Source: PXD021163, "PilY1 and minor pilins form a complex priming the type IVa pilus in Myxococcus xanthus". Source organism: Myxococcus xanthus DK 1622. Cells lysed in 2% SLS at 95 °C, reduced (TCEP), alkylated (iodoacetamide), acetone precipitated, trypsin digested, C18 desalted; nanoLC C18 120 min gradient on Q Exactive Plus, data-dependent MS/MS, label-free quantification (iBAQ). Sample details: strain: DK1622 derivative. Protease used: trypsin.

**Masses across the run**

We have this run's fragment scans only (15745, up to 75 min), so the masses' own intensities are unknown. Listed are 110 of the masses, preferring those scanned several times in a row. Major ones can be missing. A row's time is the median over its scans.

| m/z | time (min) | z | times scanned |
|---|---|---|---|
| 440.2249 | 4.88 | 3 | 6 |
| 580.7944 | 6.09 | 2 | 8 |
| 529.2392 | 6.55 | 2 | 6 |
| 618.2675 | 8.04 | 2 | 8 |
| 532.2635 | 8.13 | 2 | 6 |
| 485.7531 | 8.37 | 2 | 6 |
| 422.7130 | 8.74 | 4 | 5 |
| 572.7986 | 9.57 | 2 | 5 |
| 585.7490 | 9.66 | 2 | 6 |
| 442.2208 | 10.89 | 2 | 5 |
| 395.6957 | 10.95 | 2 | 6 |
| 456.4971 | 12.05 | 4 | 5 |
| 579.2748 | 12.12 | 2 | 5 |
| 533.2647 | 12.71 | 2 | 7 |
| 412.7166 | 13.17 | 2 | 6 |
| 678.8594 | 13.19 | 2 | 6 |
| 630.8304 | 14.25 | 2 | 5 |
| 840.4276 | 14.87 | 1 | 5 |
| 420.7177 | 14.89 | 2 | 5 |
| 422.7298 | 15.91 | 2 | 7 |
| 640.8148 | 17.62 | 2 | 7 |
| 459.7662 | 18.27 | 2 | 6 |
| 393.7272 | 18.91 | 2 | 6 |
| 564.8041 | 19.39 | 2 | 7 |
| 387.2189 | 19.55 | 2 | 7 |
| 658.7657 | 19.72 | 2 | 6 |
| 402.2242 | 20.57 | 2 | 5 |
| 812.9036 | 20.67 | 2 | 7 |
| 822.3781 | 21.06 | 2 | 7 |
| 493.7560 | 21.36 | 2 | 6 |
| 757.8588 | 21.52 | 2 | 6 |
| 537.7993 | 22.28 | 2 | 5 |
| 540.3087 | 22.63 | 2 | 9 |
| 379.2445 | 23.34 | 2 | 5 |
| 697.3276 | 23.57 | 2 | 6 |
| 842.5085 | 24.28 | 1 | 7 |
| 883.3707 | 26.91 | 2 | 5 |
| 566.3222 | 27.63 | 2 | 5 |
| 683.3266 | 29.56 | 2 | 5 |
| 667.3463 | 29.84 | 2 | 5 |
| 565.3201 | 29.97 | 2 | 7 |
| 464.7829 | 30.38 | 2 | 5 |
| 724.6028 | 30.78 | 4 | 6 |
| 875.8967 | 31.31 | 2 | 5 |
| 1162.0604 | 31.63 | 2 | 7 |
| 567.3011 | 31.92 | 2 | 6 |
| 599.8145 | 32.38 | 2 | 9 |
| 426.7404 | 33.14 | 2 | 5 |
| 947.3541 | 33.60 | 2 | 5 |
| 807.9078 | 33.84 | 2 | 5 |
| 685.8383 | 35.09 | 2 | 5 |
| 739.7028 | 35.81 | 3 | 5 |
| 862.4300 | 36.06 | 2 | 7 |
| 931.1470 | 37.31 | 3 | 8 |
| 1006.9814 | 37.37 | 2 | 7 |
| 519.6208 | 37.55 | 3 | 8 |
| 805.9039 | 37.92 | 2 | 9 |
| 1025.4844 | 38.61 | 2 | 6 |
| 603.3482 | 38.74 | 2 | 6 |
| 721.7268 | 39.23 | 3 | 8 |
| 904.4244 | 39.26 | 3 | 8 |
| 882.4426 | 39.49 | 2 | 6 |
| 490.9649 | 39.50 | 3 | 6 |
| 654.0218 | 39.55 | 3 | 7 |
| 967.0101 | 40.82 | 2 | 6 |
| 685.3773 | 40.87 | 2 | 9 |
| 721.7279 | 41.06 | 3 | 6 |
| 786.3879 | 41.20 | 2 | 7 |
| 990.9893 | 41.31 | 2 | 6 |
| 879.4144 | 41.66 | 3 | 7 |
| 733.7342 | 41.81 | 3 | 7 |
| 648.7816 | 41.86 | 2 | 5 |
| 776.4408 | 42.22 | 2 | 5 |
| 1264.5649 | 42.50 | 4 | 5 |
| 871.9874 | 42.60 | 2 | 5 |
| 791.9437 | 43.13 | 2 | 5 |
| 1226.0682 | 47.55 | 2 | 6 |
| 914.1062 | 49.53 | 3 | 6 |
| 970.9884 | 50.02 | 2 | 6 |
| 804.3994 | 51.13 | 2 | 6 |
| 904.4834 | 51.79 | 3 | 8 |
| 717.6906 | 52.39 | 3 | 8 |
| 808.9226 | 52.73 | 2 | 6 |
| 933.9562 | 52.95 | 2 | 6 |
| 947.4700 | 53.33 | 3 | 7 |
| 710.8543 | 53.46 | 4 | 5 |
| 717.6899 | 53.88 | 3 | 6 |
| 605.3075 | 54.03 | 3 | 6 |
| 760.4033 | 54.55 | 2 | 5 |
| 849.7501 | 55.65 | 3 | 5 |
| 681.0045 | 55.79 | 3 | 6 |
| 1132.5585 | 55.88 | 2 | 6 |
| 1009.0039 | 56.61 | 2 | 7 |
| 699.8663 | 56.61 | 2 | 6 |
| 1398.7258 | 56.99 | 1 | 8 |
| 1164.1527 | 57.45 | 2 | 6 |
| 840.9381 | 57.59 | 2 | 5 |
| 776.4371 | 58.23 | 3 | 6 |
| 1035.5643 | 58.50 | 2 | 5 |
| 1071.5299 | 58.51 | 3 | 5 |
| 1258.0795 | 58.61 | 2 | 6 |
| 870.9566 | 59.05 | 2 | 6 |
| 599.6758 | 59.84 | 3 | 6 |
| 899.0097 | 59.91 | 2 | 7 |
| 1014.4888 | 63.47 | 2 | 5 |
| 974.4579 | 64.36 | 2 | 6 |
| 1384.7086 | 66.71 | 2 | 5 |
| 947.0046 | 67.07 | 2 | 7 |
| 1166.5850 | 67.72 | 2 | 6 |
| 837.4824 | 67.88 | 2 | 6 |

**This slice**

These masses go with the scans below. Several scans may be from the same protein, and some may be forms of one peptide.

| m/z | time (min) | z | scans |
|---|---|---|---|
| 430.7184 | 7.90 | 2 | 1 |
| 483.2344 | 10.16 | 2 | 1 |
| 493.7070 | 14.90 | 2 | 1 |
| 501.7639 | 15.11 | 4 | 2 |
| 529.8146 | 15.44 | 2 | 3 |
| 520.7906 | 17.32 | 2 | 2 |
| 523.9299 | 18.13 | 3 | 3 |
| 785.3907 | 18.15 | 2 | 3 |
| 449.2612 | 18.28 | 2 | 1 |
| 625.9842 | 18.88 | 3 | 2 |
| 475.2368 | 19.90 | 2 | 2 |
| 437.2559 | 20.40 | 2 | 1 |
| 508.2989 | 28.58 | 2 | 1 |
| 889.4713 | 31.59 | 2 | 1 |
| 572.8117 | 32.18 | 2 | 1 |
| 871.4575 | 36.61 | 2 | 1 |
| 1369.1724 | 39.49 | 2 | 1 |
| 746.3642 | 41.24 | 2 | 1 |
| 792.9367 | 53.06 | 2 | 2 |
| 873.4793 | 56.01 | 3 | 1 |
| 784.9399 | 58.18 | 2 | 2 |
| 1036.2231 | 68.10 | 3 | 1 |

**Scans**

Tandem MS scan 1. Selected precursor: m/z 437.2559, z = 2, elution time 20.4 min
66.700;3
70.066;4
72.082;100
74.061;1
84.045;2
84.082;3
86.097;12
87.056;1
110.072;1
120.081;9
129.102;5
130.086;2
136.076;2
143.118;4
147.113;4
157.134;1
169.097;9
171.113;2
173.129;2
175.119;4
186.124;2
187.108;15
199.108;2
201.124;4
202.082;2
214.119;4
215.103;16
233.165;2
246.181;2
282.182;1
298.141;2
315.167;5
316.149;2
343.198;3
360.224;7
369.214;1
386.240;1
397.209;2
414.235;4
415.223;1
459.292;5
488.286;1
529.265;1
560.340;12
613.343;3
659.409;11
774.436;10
Best hit: VDVTVNVK
Match confidence: 99%
Interpreted peaks: 72.082 = immonium V, 74.061 = immonium T, 84.082 = immonium K-NH3, 87.056 = immonium N, 129.102 = y1-H2O, 130.086 = y1-NH3, 147.113 = y1, 173.129 = internal-VT-CO, 186.124 = internal-VN-CO, 187.108 = a2, 201.124 = internal-VT, 214.119 = internal-VN, 215.103 = b2, 246.181 = y2, 298.141 = internal-DVT-H2O, 315.167 = internal-TVN, 316.149 = internal-DVT, 343.198 = y3-NH3, 360.224 = y3, 397.209 = b4-H2O, 414.235 = internal-VTVN, 415.223 = b4, 459.292 = y4, 560.340 = y5, 659.409 = y6, 774.436 = y7

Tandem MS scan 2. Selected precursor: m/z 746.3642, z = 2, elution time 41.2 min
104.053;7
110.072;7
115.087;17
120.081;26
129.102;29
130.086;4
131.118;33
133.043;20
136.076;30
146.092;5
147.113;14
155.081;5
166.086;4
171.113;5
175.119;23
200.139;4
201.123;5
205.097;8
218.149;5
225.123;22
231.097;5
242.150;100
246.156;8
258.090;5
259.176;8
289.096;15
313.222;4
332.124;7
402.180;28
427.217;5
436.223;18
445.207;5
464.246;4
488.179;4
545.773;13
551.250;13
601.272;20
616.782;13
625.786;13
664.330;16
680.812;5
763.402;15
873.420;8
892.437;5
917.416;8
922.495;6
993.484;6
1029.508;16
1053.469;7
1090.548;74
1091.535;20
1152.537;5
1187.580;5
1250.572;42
Best hit: IQC[Carbamidomethyl]PTEVLDSMAK
Match confidence: 99%
Interpreted peaks: 104.053 = immonium M, 129.102 = y1-H2O, 130.086 = y1-NH3, 133.043 = immonium C(cam), 147.113 = y1, 200.139 = y2-H2O, 201.123 = y2-NH3, 218.149 = y2, 225.123 = b2-NH3, 231.097 = internal-TE, 242.150 = b2, 258.090 = internal-C[Carbamidomethyl]P, 289.096 = internal-QC[Carbamidomethyl], 402.180 = b3, 427.217 = internal-PTEV, 436.223 = y4, 488.179 = internal-C[Carbamidomethyl]PTE, 545.773 = y10 2+, 551.250 = y5, 616.782 = y11-H2O 2+, 625.786 = y11 2+, 664.330 = y6, 680.812 = y12-H2O 2+, 763.402 = y7, 892.437 = y8, 993.484 = y9, 1090.548 = y10, 1250.572 = y11

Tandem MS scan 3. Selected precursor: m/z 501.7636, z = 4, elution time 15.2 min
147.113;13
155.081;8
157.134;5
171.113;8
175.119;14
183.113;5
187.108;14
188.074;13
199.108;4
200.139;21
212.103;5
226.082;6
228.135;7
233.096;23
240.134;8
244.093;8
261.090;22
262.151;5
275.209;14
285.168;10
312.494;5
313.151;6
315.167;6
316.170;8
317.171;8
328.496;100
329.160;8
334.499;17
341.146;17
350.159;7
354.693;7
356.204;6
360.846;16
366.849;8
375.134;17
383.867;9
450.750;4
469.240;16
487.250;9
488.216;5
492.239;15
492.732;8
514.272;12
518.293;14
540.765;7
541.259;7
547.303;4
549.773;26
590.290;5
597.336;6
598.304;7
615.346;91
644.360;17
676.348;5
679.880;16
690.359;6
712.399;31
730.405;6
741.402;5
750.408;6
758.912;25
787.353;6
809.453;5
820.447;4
Best hit: MENLGTAGARPPPPPGGEKK
Match confidence: 99%
Interpreted peaks: 147.113 = y1, 155.081 = internal-PG, 171.113 = internal-LG, 200.139 = internal-NL-CO, 212.103 = internal-PGG, 226.082 = internal-EN-H2O, 228.135 = internal-NL, 233.096 = a2, 244.093 = internal-EN, 261.090 = b2, 275.209 = y2, 285.168 = internal-GAR, 315.167 = internal-GEK, 341.146 = internal-PGGE, 356.204 = internal-AGAR, 375.134 = b3, 469.240 = internal-PGGEK, 488.216 = b4, 492.239 = b10-H2O 2+, 492.732 = b10-NH3 2+, 518.293 = y5, 540.765 = b11-H2O 2+, 541.259 = b11-NH3 2+, 549.773 = b11 2+, 597.336 = y6-H2O, 598.304 = b12 2+, 615.346 = y6, 644.360 = y13 2+, 679.880 = y14 2+, 712.399 = y7, 730.405 = y15 2+, 750.408 = y16-NH3 2+, 758.912 = y16 2+, 809.453 = y8

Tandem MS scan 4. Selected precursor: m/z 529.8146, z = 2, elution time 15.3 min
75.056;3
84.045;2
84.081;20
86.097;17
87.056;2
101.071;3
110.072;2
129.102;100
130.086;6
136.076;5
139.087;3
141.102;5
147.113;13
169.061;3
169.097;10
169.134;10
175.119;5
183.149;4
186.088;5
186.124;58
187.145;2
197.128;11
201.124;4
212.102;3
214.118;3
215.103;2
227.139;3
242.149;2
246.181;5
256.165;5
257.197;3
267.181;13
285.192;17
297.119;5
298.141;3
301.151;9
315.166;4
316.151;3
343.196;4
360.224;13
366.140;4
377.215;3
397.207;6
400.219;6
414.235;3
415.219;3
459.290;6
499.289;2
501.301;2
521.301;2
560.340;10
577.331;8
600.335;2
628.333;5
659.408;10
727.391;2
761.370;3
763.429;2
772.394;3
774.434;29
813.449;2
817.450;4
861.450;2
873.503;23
Relative to scan 1, this peptide measures about 185.12 Da heavier. The peaks in common include scan 1's y1, y2, y3, y4, y5, y6 and y7. Moved by the same mass: scan 1's b2 to 400.219 (b4 here), b4 to 600.335 (b6 here).
Best hit: GKVDVTVNVK
Match confidence: 99%
Interpreted peaks: 84.081 = immonium K-NH3, 87.056 = immonium N, 129.102 = y1-H2O, 130.086 = y1-NH3, 147.113 = y1, 169.097 = b2-NH3, 186.124 = b2, 201.124 = internal-VT, 214.118 = internal-VN, 215.103 = internal-VD, 246.181 = y2, 257.197 = a3, 267.181 = b3-H2O, 285.192 = b3, 298.141 = internal-DVT-H2O, 315.166 = internal-TVN, 316.151 = internal-DVT, 343.196 = y3-NH3, 360.224 = y3, 400.219 = b4, 414.235 = internal-VTVN, 415.219 = internal-VDVT, 459.290 = y4, 499.289 = b5, 501.301 = y9 2+, 521.301 = parent-NH3 2+, 560.340 = y5, 600.335 = b6, 659.408 = y6, 774.434 = y7, 813.449 = b8, 873.503 = y8

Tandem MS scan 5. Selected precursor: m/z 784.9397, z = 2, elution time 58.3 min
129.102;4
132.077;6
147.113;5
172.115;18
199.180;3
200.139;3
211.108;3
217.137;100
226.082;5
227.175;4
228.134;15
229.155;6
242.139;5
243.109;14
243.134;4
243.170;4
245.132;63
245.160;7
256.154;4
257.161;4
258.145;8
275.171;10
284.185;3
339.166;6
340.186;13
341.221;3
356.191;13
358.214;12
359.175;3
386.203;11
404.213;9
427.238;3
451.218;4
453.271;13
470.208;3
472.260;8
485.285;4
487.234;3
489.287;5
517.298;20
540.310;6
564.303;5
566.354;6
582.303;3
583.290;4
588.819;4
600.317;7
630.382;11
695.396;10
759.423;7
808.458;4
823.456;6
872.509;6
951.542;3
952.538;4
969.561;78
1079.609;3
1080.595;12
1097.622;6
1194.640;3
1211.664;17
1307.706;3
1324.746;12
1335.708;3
Best hit: MILNQPLEILEQK
Match confidence: 99%
Interpreted peaks: 129.102 = y1-H2O, 147.113 = y1, 199.180 = internal-IL-CO, 200.139 = internal-LN-CO, 217.137 = a2, 227.175 = internal-IL, 228.134 = internal-LN, 243.109 = internal-NQ, 243.134 = internal-LE, 245.132 = b2, 257.161 = y2-H2O, 258.145 = y2-NH3, 275.171 = y2, 340.186 = internal-PLE, 341.221 = internal-ILN, 356.191 = internal-LNQ, 358.214 = b3, 386.203 = y3-H2O, 404.213 = y3, 453.271 = internal-PLEI, 472.260 = b4, 485.285 = y8 2+, 517.298 = y4, 540.310 = y9-H2O 2+, 566.354 = internal-PLEIL, 582.303 = b5-H2O, 583.290 = b5-NH3, 600.317 = b5, 630.382 = y5, 695.396 = internal-PLEILE, 759.423 = y6, 872.509 = y7, 951.542 = y8-H2O, 952.538 = y8-NH3, 969.561 = y8, 1079.609 = y9-H2O, 1080.595 = y9-NH3, 1097.622 = y9, 1194.640 = y10-NH3, 1211.664 = y10, 1324.746 = y11

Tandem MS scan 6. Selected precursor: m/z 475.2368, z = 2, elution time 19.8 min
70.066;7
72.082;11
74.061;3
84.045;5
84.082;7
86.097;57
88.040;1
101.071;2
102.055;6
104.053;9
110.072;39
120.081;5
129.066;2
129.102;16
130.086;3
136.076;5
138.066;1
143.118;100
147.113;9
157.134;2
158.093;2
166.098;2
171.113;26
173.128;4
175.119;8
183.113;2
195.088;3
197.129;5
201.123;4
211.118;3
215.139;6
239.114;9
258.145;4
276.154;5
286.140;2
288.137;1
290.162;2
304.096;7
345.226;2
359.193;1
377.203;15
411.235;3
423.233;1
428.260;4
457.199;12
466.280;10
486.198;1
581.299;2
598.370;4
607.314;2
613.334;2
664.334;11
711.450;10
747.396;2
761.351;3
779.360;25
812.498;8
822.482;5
Best hit: GLDGMVTEK
Match confidence: 99%
Interpreted peaks: 72.082 = immonium V, 74.061 = immonium T, 84.045 = immonium E-H2O, 84.082 = immonium K-NH3, 86.097 = immonium L/I, 88.040 = immonium D, 102.055 = immonium E, 104.053 = immonium M, 129.102 = y1-H2O, 130.086 = y1-NH3, 143.118 = a2, 147.113 = y1, 171.113 = b2, 173.128 = internal-VT-CO, 183.113 = internal-VT-H2O, 201.123 = internal-VT, 258.145 = a3, 276.154 = y2, 286.140 = b3, 288.137 = internal-GMV, 304.096 = internal-DGM, 359.193 = y3-H2O, 377.203 = y3, 607.314 = y5, 664.334 = y6, 761.351 = y7-H2O, 779.360 = y7

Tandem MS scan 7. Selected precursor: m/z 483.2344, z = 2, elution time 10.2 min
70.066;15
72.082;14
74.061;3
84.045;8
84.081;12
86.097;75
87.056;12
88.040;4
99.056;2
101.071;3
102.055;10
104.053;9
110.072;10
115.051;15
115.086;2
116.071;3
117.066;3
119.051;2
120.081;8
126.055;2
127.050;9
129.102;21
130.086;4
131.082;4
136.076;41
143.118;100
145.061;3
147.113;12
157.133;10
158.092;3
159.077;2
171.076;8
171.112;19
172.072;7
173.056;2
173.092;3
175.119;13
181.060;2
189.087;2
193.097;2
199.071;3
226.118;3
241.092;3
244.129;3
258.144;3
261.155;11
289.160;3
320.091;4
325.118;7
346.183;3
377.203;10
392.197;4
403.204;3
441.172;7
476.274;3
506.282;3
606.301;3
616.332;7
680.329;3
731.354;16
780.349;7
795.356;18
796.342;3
Relative to scan 6, the neutral mass is about 16.00 Da heavier. Shared peaks include that scan's b2, y1 and y3. Shifted by that mass: scan 6's y6 to 680.329, y7 to 795.356.
Best hit: GLDGM[Oxidation]VTEK
Match confidence: 99%
Interpreted peaks: 72.082 = immonium V, 74.061 = immonium T, 84.045 = immonium E-H2O, 84.081 = immonium K-NH3, 86.097 = immonium L/I, 88.040 = immonium D, 102.055 = immonium E, 104.053 = immonium M, 129.102 = y1-H2O, 130.086 = y1-NH3, 143.118 = a2, 145.061 = internal-DG-CO, 147.113 = y1, 171.112 = b2, 173.056 = internal-DG, 258.144 = a3, 320.091 = internal-DGM[Oxidation], 377.203 = y3, 476.274 = y4, 616.332 = y6-CH4SO, 680.329 = y6, 731.354 = y7-CH4SO, 795.356 = y7

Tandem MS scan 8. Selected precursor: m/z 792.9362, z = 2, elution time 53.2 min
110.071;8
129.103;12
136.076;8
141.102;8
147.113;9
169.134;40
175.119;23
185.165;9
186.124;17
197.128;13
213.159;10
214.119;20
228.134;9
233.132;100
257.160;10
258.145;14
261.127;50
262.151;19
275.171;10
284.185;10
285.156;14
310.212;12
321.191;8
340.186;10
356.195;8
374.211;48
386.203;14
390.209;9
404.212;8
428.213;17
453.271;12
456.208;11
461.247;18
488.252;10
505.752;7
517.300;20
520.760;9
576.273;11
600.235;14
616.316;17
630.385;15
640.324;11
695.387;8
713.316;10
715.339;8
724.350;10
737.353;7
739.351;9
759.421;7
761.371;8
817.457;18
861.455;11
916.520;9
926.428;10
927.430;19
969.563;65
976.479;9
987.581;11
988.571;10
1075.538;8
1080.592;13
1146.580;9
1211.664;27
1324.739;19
Relative to scan 5, the neutral mass is about 15.99 Da heavier. Recurring here: scan 5's y2, y3, y4, y5, y6, y8, y10 and y11. Shifted by that mass: that scan's b2 to 261.127, b3 to 374.211, b4 to 488.252, b5 to 616.316.
Best hit: M[Oxidation]ILNQPLEILEQK
Match confidence: 99%
Interpreted peaks: 129.103 = y1-H2O, 147.113 = y1, 197.128 = b2-CH4SO, 228.134 = internal-LN, 233.132 = a2, 257.160 = y2-H2O, 258.145 = y2-NH3, 261.127 = b2, 275.171 = y2, 310.212 = b3-CH4SO, 340.186 = internal-PLE, 356.195 = b3-H2O, 374.211 = b3, 386.203 = y3-H2O, 404.212 = y3, 453.271 = internal-PLEI, 488.252 = b4, 517.300 = y4, 616.316 = b5, 630.385 = y5, 759.421 = y6, 969.563 = y8, 1080.592 = y9-NH3, 1211.664 = y10, 1324.739 = y11

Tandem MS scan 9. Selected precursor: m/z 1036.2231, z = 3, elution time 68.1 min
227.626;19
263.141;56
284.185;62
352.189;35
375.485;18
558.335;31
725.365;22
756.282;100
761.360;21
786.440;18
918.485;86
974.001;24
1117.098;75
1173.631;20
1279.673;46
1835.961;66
Best hit: TTTINMVLGVLQPTSGTIHIQDLDLAAQR
Match confidence: 60%
Interpreted peaks: 558.335 = y5, 786.440 = y7, 918.485 = y17 2+, 974.001 = y18-NH3 2+, 1117.098 = y21 2+, 1173.631 = y22 2+, 1279.673 = y11, 1835.961 = y17

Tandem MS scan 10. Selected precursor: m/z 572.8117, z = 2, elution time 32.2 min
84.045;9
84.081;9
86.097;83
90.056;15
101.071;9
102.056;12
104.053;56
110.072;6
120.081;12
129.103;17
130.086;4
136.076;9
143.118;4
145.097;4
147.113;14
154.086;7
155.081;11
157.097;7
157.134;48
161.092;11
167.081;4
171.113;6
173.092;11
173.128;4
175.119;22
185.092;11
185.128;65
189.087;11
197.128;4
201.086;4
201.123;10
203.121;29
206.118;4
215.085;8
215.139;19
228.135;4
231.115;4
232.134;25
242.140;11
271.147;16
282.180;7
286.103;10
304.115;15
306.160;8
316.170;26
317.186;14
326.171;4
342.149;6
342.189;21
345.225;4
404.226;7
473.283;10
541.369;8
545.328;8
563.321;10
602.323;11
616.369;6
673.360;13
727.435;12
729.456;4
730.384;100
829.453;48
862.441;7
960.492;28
Best hit: ALMVGAEQLGR
Match confidence: 99%
Interpreted peaks: 84.045 = immonium E-H2O, 86.097 = immonium L/I, 101.071 = immonium Q, 102.056 = immonium E, 104.053 = immonium M, 129.103 = internal-VG-CO, 143.118 = internal-LG-CO, 157.097 = internal-VG, 157.134 = a2, 171.113 = internal-LG, 173.092 = internal-AE-CO, 175.119 = y1, 185.128 = b2, 201.086 = internal-AE, 203.121 = internal-MV-CO, 228.135 = internal-VGA, 231.115 = internal-MV, 316.170 = b3, 345.225 = y3, 473.283 = y4, 602.323 = y5, 673.360 = y6, 730.384 = y7, 829.453 = y8, 960.492 = y9

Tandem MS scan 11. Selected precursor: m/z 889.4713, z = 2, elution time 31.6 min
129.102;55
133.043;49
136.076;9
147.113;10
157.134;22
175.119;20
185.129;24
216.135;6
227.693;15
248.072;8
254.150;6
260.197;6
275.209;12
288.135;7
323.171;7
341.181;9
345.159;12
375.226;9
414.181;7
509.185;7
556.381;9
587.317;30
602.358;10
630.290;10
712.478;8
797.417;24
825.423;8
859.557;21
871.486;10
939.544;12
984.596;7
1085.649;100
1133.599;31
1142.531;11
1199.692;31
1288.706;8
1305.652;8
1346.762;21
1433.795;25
Best hit: ALC[Carbamidomethyl]SFNPEFRPALKK
Match confidence: 99%
Interpreted peaks: 129.102 = y1-H2O, 133.043 = immonium C(cam), 147.113 = y1, 157.134 = a2, 185.129 = b2, 248.072 = internal-C[Carbamidomethyl]S, 275.209 = y2, 345.159 = b3, 414.181 = b4-H2O, 509.185 = internal-C[Carbamidomethyl]SFN, 556.381 = y5, 712.478 = y6, 797.417 = y13 2+, 859.557 = y7, 1085.649 = y9, 1199.692 = y10, 1346.762 = y11, 1433.795 = y12

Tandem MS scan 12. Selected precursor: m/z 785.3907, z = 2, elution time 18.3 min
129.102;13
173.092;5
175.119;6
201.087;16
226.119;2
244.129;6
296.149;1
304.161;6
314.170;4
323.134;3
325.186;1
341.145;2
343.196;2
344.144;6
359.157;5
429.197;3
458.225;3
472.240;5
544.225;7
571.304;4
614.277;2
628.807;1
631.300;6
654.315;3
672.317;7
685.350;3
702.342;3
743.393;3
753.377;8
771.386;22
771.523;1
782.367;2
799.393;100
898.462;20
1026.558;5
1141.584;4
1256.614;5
Best hit: AEIDDKVPAPTEER
Match confidence: 99%
Interpreted peaks: 173.092 = a2, 175.119 = y1, 201.087 = b2, 244.129 = internal-DK, 304.161 = y2, 314.170 = b3, 343.196 = internal-DKV, 344.144 = internal-IDD, 359.157 = internal-DDK, 429.197 = b4, 458.225 = internal-DDKV, 472.240 = internal-IDDK, 544.225 = b5, 614.277 = y5-NH3, 628.807 = y11 2+, 631.300 = y5, 672.317 = b6, 685.350 = y12 2+, 702.342 = y6, 743.393 = a7, 753.377 = b7-H2O, 771.386 = b7, 782.367 = y7-NH3, 799.393 = y7, 898.462 = y8, 1026.558 = y9, 1141.584 = y10, 1256.614 = y11

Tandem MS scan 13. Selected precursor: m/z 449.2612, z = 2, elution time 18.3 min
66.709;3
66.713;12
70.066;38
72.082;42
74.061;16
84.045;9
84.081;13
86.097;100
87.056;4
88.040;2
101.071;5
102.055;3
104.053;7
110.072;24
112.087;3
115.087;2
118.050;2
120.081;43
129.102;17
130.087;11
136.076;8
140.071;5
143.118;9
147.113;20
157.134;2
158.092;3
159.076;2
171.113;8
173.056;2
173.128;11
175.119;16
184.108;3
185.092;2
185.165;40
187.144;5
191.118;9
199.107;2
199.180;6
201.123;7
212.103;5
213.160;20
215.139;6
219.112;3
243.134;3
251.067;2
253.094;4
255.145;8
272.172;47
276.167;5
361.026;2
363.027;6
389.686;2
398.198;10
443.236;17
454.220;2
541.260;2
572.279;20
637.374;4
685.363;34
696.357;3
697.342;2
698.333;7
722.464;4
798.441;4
Best hit: VLLEGNPR
Match confidence: 99%
Interpreted peaks: 70.066 = immonium P, 72.082 = immonium V, 84.045 = immonium E-H2O, 86.097 = immonium L/I, 87.056 = immonium N, 102.055 = immonium E, 112.087 = immonium R-NH3, 158.092 = y1-NH3, 175.119 = y1, 184.108 = internal-NP-CO, 185.165 = a2, 212.103 = internal-NP, 213.160 = b2, 215.139 = internal-LE-CO, 243.134 = internal-LE, 255.145 = y2-NH3, 272.172 = y2, 443.236 = y4, 572.279 = y5, 685.363 = y6, 798.441 = y7

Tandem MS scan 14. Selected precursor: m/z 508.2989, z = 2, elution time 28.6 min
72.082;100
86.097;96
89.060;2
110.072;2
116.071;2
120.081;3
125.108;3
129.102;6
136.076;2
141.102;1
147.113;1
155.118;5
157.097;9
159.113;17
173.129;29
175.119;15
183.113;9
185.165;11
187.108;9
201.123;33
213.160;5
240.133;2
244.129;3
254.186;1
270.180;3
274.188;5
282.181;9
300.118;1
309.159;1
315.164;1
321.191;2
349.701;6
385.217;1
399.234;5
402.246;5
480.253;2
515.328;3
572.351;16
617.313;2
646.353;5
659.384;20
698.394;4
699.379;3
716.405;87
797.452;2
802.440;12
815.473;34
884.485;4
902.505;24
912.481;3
Best hit: LSSRGATPVK
Match confidence: 98%
Interpreted peaks: 72.082 = immonium V, 86.097 = immonium L/I, 129.102 = y1-H2O, 147.113 = y1, 173.129 = a2, 183.113 = b2-H2O, 201.123 = b2, 399.234 = y8-H2O 2+, 815.473 = y8, 902.505 = y9

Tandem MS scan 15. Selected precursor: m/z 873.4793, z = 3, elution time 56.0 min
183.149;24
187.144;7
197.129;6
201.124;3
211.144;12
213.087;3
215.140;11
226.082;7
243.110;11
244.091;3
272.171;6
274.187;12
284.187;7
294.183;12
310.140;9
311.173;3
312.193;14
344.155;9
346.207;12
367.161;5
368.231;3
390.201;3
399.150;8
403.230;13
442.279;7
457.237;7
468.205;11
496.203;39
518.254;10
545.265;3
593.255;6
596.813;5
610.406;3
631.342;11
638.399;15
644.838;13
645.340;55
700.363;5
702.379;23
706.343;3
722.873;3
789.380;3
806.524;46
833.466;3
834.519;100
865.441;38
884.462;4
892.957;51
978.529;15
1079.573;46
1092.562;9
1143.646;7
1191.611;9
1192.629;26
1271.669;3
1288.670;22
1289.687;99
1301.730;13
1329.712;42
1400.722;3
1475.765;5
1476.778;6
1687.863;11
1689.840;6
Best hit: VSVRPVPVPPDGEPITLYAIDEVR
Match confidence: 99%
Interpreted peaks: 183.149 = internal-PI-CO, 187.144 = internal-IT-CO, 197.129 = internal-PV, 211.144 = internal-PI, 213.087 = internal-PD, 215.140 = internal-IT, 274.187 = y2, 294.183 = internal-PVP, 310.140 = internal-PPD, 312.193 = internal-PIT, 367.161 = internal-PPDG, 368.231 = b7 2+, 399.150 = internal-PDGE, 403.230 = y3, 442.279 = b4, 496.203 = internal-PPDGE, 518.254 = y4, 593.255 = internal-PPDGEP, 610.406 = a6, 631.342 = y5, 638.399 = b6, 702.379 = y6, 806.524 = a8, 834.519 = b8, 865.441 = y7, 892.957 = y16 2+, 978.529 = y8, 1079.573 = y9, 1143.646 = b11, 1329.712 = b13, 1400.722 = y12-H2O, 1475.765 = y13, 1476.778 = y13 isotope, 1687.863 = y15

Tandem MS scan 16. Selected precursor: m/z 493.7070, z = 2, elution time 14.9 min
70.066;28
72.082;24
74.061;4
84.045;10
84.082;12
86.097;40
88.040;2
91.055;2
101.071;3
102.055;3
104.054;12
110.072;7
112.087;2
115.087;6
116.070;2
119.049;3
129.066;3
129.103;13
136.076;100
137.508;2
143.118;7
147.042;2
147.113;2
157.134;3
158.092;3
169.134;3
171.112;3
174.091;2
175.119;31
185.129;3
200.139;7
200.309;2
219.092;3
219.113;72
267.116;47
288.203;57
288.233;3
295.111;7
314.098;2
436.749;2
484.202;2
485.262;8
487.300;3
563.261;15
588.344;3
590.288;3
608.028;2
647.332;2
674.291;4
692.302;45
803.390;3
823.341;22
Best hit: YMEC[Carbamidomethyl]DIR
Match confidence: 99%
Interpreted peaks: 84.045 = immonium E-H2O, 86.097 = immonium L/I, 88.040 = immonium D, 102.055 = immonium E, 104.054 = immonium M, 112.087 = immonium R-NH3, 136.076 = immonium Y, 158.092 = y1-NH3, 175.119 = y1, 267.116 = a2, 288.203 = y2, 295.111 = b2, 563.261 = y4, 674.291 = y5-H2O, 692.302 = y5, 823.341 = y6

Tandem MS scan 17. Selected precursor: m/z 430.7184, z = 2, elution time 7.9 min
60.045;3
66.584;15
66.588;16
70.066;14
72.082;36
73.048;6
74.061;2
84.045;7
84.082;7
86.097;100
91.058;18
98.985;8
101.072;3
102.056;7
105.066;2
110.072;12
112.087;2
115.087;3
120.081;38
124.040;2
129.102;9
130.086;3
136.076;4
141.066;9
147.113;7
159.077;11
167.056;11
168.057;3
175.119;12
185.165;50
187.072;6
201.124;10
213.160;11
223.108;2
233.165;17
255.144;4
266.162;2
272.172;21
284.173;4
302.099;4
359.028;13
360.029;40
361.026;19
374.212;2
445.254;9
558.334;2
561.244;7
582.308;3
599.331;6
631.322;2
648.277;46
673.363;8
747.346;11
Best hit: LVSC[Carbamidomethyl]EPR
Match confidence: 98%
Interpreted peaks: 60.045 = immonium S, 70.066 = immonium P, 72.082 = immonium V, 84.045 = immonium E-H2O, 86.097 = immonium L/I, 102.056 = immonium E, 112.087 = immonium R-NH3, 175.119 = y1, 185.165 = a2, 213.160 = b2, 255.144 = y2-NH3, 272.172 = y2, 561.244 = y4, 648.277 = y5, 747.346 = y6

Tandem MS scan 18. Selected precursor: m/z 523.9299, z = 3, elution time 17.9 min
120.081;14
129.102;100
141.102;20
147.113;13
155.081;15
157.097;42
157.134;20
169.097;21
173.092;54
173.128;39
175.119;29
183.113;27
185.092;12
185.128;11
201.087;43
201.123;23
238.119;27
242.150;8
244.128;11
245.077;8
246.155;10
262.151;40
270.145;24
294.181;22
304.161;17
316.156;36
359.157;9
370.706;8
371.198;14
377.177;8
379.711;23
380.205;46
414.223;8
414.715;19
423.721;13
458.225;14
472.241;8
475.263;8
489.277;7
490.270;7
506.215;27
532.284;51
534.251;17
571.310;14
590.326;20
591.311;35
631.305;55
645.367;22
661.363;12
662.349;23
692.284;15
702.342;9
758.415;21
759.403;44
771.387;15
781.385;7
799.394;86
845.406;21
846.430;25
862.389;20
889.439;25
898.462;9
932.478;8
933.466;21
Same neutral mass as scan 12, at another charge and at about the same time. The peaks in common include scan 12's b2, b7, y1, y2, y5, y6, y7 and y8.
Best hit: AEIDDKVPAPTEER
Match confidence: 99%
Interpreted peaks: 173.092 = a2, 175.119 = y1, 201.087 = b2, 270.145 = internal-APT, 304.161 = y2, 316.156 = y5 2+, 359.157 = internal-DDK, 458.225 = internal-DDKV, 472.241 = internal-IDDK, 534.251 = y4, 631.305 = y5, 702.342 = y6, 771.387 = b7, 781.385 = y7-H2O, 799.394 = y7, 898.462 = y8

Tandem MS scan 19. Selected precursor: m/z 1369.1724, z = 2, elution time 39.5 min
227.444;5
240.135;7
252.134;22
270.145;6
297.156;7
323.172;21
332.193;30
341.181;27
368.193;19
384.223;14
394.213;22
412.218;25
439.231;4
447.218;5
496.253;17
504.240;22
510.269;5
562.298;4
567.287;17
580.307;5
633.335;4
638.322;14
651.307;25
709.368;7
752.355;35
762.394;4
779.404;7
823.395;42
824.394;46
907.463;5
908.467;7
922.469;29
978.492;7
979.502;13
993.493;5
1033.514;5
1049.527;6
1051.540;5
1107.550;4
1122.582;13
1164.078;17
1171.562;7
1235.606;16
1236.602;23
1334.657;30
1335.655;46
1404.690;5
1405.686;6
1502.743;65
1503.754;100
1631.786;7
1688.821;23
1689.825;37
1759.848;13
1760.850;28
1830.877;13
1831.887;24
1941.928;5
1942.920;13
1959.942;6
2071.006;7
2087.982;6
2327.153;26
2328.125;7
Best hit: APATAPAAQQAAGEPAPDTVVATFGDGQK
Match confidence: 99%
Interpreted peaks: 240.135 = b3, 252.134 = internal-PAT-H2O, 270.145 = internal-PAT, 323.172 = b4-H2O, 332.193 = y3, 341.181 = b4, 368.193 = internal-PAAQ, 384.223 = a5, 394.213 = b5-H2O, 412.218 = b5, 447.218 = y4, 496.253 = internal-PAAQQ, 504.240 = y5, 562.298 = b7-H2O, 567.287 = internal-PAAQQA, 580.307 = b7, 633.335 = b8-H2O, 651.307 = y6, 752.355 = y7, 779.404 = b9, 823.395 = y8, 907.463 = b10, 922.469 = y9, 978.492 = b11, 1049.527 = b12, 1122.582 = y11, 1235.606 = b14, 1236.602 = b14 isotope, 1334.657 = y13, 1335.655 = y13 isotope, 1405.686 = y14, 1502.743 = y15, 1503.754 = y15 isotope, 1631.786 = y16, 1688.821 = y17, 1689.825 = y17 isotope, 1759.848 = y18, 1830.877 = y19, 1831.887 = y19 isotope, 1941.928 = y20-NH3

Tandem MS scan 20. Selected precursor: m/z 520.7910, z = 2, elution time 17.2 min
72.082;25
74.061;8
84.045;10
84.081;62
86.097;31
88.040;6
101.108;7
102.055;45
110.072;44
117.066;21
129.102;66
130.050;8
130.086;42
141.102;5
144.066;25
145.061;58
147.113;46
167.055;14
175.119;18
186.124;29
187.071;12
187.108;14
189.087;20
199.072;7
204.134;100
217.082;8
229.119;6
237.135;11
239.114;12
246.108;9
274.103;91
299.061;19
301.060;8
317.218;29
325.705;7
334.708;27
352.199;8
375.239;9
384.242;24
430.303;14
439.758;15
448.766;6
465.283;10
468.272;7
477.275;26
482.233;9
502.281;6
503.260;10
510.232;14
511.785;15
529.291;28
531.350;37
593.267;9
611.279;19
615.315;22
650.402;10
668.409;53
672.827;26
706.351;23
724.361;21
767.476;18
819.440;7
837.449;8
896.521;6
Best hit: SGEVHTLLGK
Match confidence: 99%
Interpreted peaks: 72.082 = immonium V, 74.061 = immonium T, 84.045 = immonium E-H2O, 84.081 = immonium K-NH3, 86.097 = immonium L/I, 101.108 = immonium K, 102.055 = immonium E, 110.072 = immonium H, 117.066 = a2, 129.102 = y1-H2O, 130.086 = y1-NH3, 145.061 = b2, 147.113 = y1, 186.124 = y2-H2O, 187.071 = internal-GE, 187.108 = y2-NH3, 204.134 = y2, 229.119 = internal-EV, 237.135 = internal-VH, 239.114 = internal-HT, 246.108 = a3, 274.103 = b3, 317.218 = y3, 325.705 = y6-H2O 2+, 334.708 = y6 2+, 352.199 = internal-HTL, 375.239 = y7-H2O 2+, 384.242 = y7 2+, 430.303 = y4, 439.758 = y8-H2O 2+, 448.766 = y8 2+, 465.283 = internal-HTLL, 468.272 = y9-H2O 2+, 477.275 = y9 2+, 482.233 = a5, 510.232 = b5, 511.785 = parent-H2O 2+, 531.350 = y5, 593.267 = b6-H2O, 611.279 = b6, 650.402 = y6-H2O, 668.409 = y6, 706.351 = b7-H2O, 724.361 = b7, 767.476 = y7, 819.440 = b8-H2O, 837.449 = b8, 896.521 = y8

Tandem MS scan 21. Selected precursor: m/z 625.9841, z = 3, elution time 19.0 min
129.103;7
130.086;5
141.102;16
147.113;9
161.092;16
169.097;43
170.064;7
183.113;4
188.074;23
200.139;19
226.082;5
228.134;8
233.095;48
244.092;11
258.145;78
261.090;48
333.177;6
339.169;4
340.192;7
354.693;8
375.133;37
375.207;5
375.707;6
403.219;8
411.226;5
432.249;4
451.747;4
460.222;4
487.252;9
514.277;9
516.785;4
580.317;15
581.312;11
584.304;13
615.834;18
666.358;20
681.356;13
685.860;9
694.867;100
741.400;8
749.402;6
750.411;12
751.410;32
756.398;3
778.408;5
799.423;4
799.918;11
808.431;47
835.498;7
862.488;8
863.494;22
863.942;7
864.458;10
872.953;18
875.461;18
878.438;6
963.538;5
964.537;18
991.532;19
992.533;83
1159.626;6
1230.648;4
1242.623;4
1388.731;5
Relative to scan 3, the neutral mass is about 128.09 Da lighter. The peaks in common include that scan's b2, b3 and y1. Moved by the same mass, divided by the ion's charge: that scan's y6 to 487.252 (y5 here), y7 to 584.304 (y6 here), y8 to 681.356 (y7 here), y13 2+ to 580.317 (y12 2+ here), y14 2+ to 615.834 (y13 2+ here).
Best hit: MENLGTAGARPPPPPGGEK
Match confidence: 99%
Interpreted peaks: 129.103 = y1-H2O, 130.086 = y1-NH3, 147.113 = y1, 200.139 = internal-NL-CO, 226.082 = internal-EN-H2O, 228.134 = internal-NL, 233.095 = a2, 244.092 = internal-EN, 258.145 = y2-H2O, 261.090 = b2, 333.177 = y3, 375.133 = b3, 487.252 = y5, 580.317 = y12 2+, 584.304 = y6, 615.834 = y13 2+, 666.358 = y14 2+, 681.356 = y7, 685.860 = y15-H2O 2+, 694.867 = y15 2+, 751.410 = y16 2+, 778.408 = y8, 799.423 = y17-H2O 2+, 799.918 = y17-NH3 2+, 808.431 = y17 2+, 863.942 = y18-H2O 2+, 872.953 = y18 2+, 875.461 = y9, 1159.626 = y12, 1230.648 = y13, 1388.731 = y15

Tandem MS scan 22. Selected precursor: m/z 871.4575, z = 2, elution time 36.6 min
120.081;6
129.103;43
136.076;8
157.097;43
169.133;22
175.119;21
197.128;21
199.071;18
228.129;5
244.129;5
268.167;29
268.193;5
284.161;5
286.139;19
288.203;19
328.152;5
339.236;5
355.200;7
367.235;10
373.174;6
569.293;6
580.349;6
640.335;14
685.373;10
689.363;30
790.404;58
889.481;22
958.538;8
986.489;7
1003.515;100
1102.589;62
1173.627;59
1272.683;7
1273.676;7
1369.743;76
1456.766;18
Best hit: GVESPVAVNVTGGSAELR
Match confidence: 99%
Interpreted peaks: 129.103 = a2, 157.097 = b2, 169.133 = internal-PV-CO, 175.119 = y1, 197.128 = internal-PV, 268.167 = internal-PVA, 284.161 = internal-SPV, 286.139 = b3, 288.203 = y2, 355.200 = internal-SPVA, 367.235 = internal-PVAV, 373.174 = b4, 569.293 = b6, 580.349 = internal-PVAVNV, 640.335 = b7, 685.373 = y14 2+, 689.363 = y7, 790.404 = y8, 889.481 = y9, 986.489 = y10-NH3, 1003.515 = y10, 1102.589 = y11, 1173.627 = y12, 1272.683 = y13, 1273.676 = y13 isotope, 1369.743 = y14, 1456.766 = y15

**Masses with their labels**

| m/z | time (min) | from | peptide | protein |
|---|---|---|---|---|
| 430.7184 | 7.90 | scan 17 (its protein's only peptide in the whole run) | LVSC[Carbamidomethyl]EPR | RibD domain protein (Q1D3U3) (rests on one peptide) |
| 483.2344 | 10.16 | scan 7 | GLDGM[Oxidation]VTEK | Lipoprotein (Q1D2K1) |
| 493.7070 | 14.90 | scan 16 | YMEC[Carbamidomethyl]DIR | Methyltransferase (Q1DA09) |
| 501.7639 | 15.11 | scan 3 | MENLGTAGARPPPPPGGEKK | Cell shape determination protein CcmA (Q1CVJ5) |
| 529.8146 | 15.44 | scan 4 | GKVDVTVNVK | rpsI |
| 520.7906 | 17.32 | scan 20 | SGEVHTLLGK | Cell shape determination protein CcmA (Q1CVJ5) |
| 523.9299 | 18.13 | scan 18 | AEIDDKVPAPTEER | Lipoprotein (Q1D2K1) |
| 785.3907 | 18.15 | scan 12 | AEIDDKVPAPTEER | Lipoprotein (Q1D2K1) |
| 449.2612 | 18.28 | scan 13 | VLLEGNPR | Heme ABC transporter, ATP-binding protein (Q1DED4) |
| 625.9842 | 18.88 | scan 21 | MENLGTAGARPPPPPGGEK | Cell shape determination protein CcmA (Q1CVJ5) |
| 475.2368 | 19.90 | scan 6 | GLDGMVTEK | Lipoprotein (Q1D2K1) |
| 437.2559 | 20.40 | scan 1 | VDVTVNVK | rpsI |
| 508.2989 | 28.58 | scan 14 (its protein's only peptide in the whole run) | LSSRGATPVK | Choloylglycine hydrolase family protein (Q1D1B9) (rests on one peptide) |
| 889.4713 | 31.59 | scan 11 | ALC[Carbamidomethyl]SFNPEFRPALKK | rpsI |
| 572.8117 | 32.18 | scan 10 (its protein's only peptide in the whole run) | ALMVGAEQLGR | Methyl-accepting chemotaxis protein (Q1CX08) (rests on one peptide) |
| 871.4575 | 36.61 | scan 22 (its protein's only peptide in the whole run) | GVESPVAVNVTGGSAELR | FG-GAP repeat protein (Q1D1Y8) (rests on one peptide) |
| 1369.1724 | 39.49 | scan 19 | APATAPAAQQAAGEPAPDTVVATFGDGQK | Lipoprotein (Q1D2K1) |
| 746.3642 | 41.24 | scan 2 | IQC[Carbamidomethyl]PTEVLDSMAK | non-specific serine/threonine protein kinase (Q1D9Q4) |
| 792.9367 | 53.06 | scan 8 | M[Oxidation]ILNQPLEILEQK | rpsI |
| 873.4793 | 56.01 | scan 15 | VSVRPVPVPPDGEPITLYAIDEVR | non-specific serine/threonine protein kinase (Q1D9Q4) |
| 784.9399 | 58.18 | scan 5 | MILNQPLEILEQK | rpsI |
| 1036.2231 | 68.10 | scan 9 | TTTINMVLGVLQPTSGTIHIQDLDLAAQR (uncertain) | Heme ABC transporter, ATP-binding protein (Q1DED4), if the peptide is right |

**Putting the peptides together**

- Scans 1, 4, 5, 8 and 11: 4 peptides of Small ribosomal subunit protein uS9 (rpsI, Q1DAU4). These scans cover residues 49-71 and 89-103 of its 133 residues.
- Scans 2 and 15: 2 peptides of non-specific serine/threonine protein kinase (MXAN_2399, Q1D9Q4). These scans cover residues 543-555 and 576-599 of its 687 residues.
- Scans 3, 20 and 21: 3 peptides of Cell shape determination protein CcmA (MXAN_7475, Q1CVJ5). These scans cover residues 28-37 and 131-150 of its 150 residues.
- Scans 6, 7, 12, 18 and 19: 3 peptides of Lipoprotein (MXAN_4966, Q1D2K1). These scans cover residues 27-55, 83-91 and 110-123 of its 361 residues.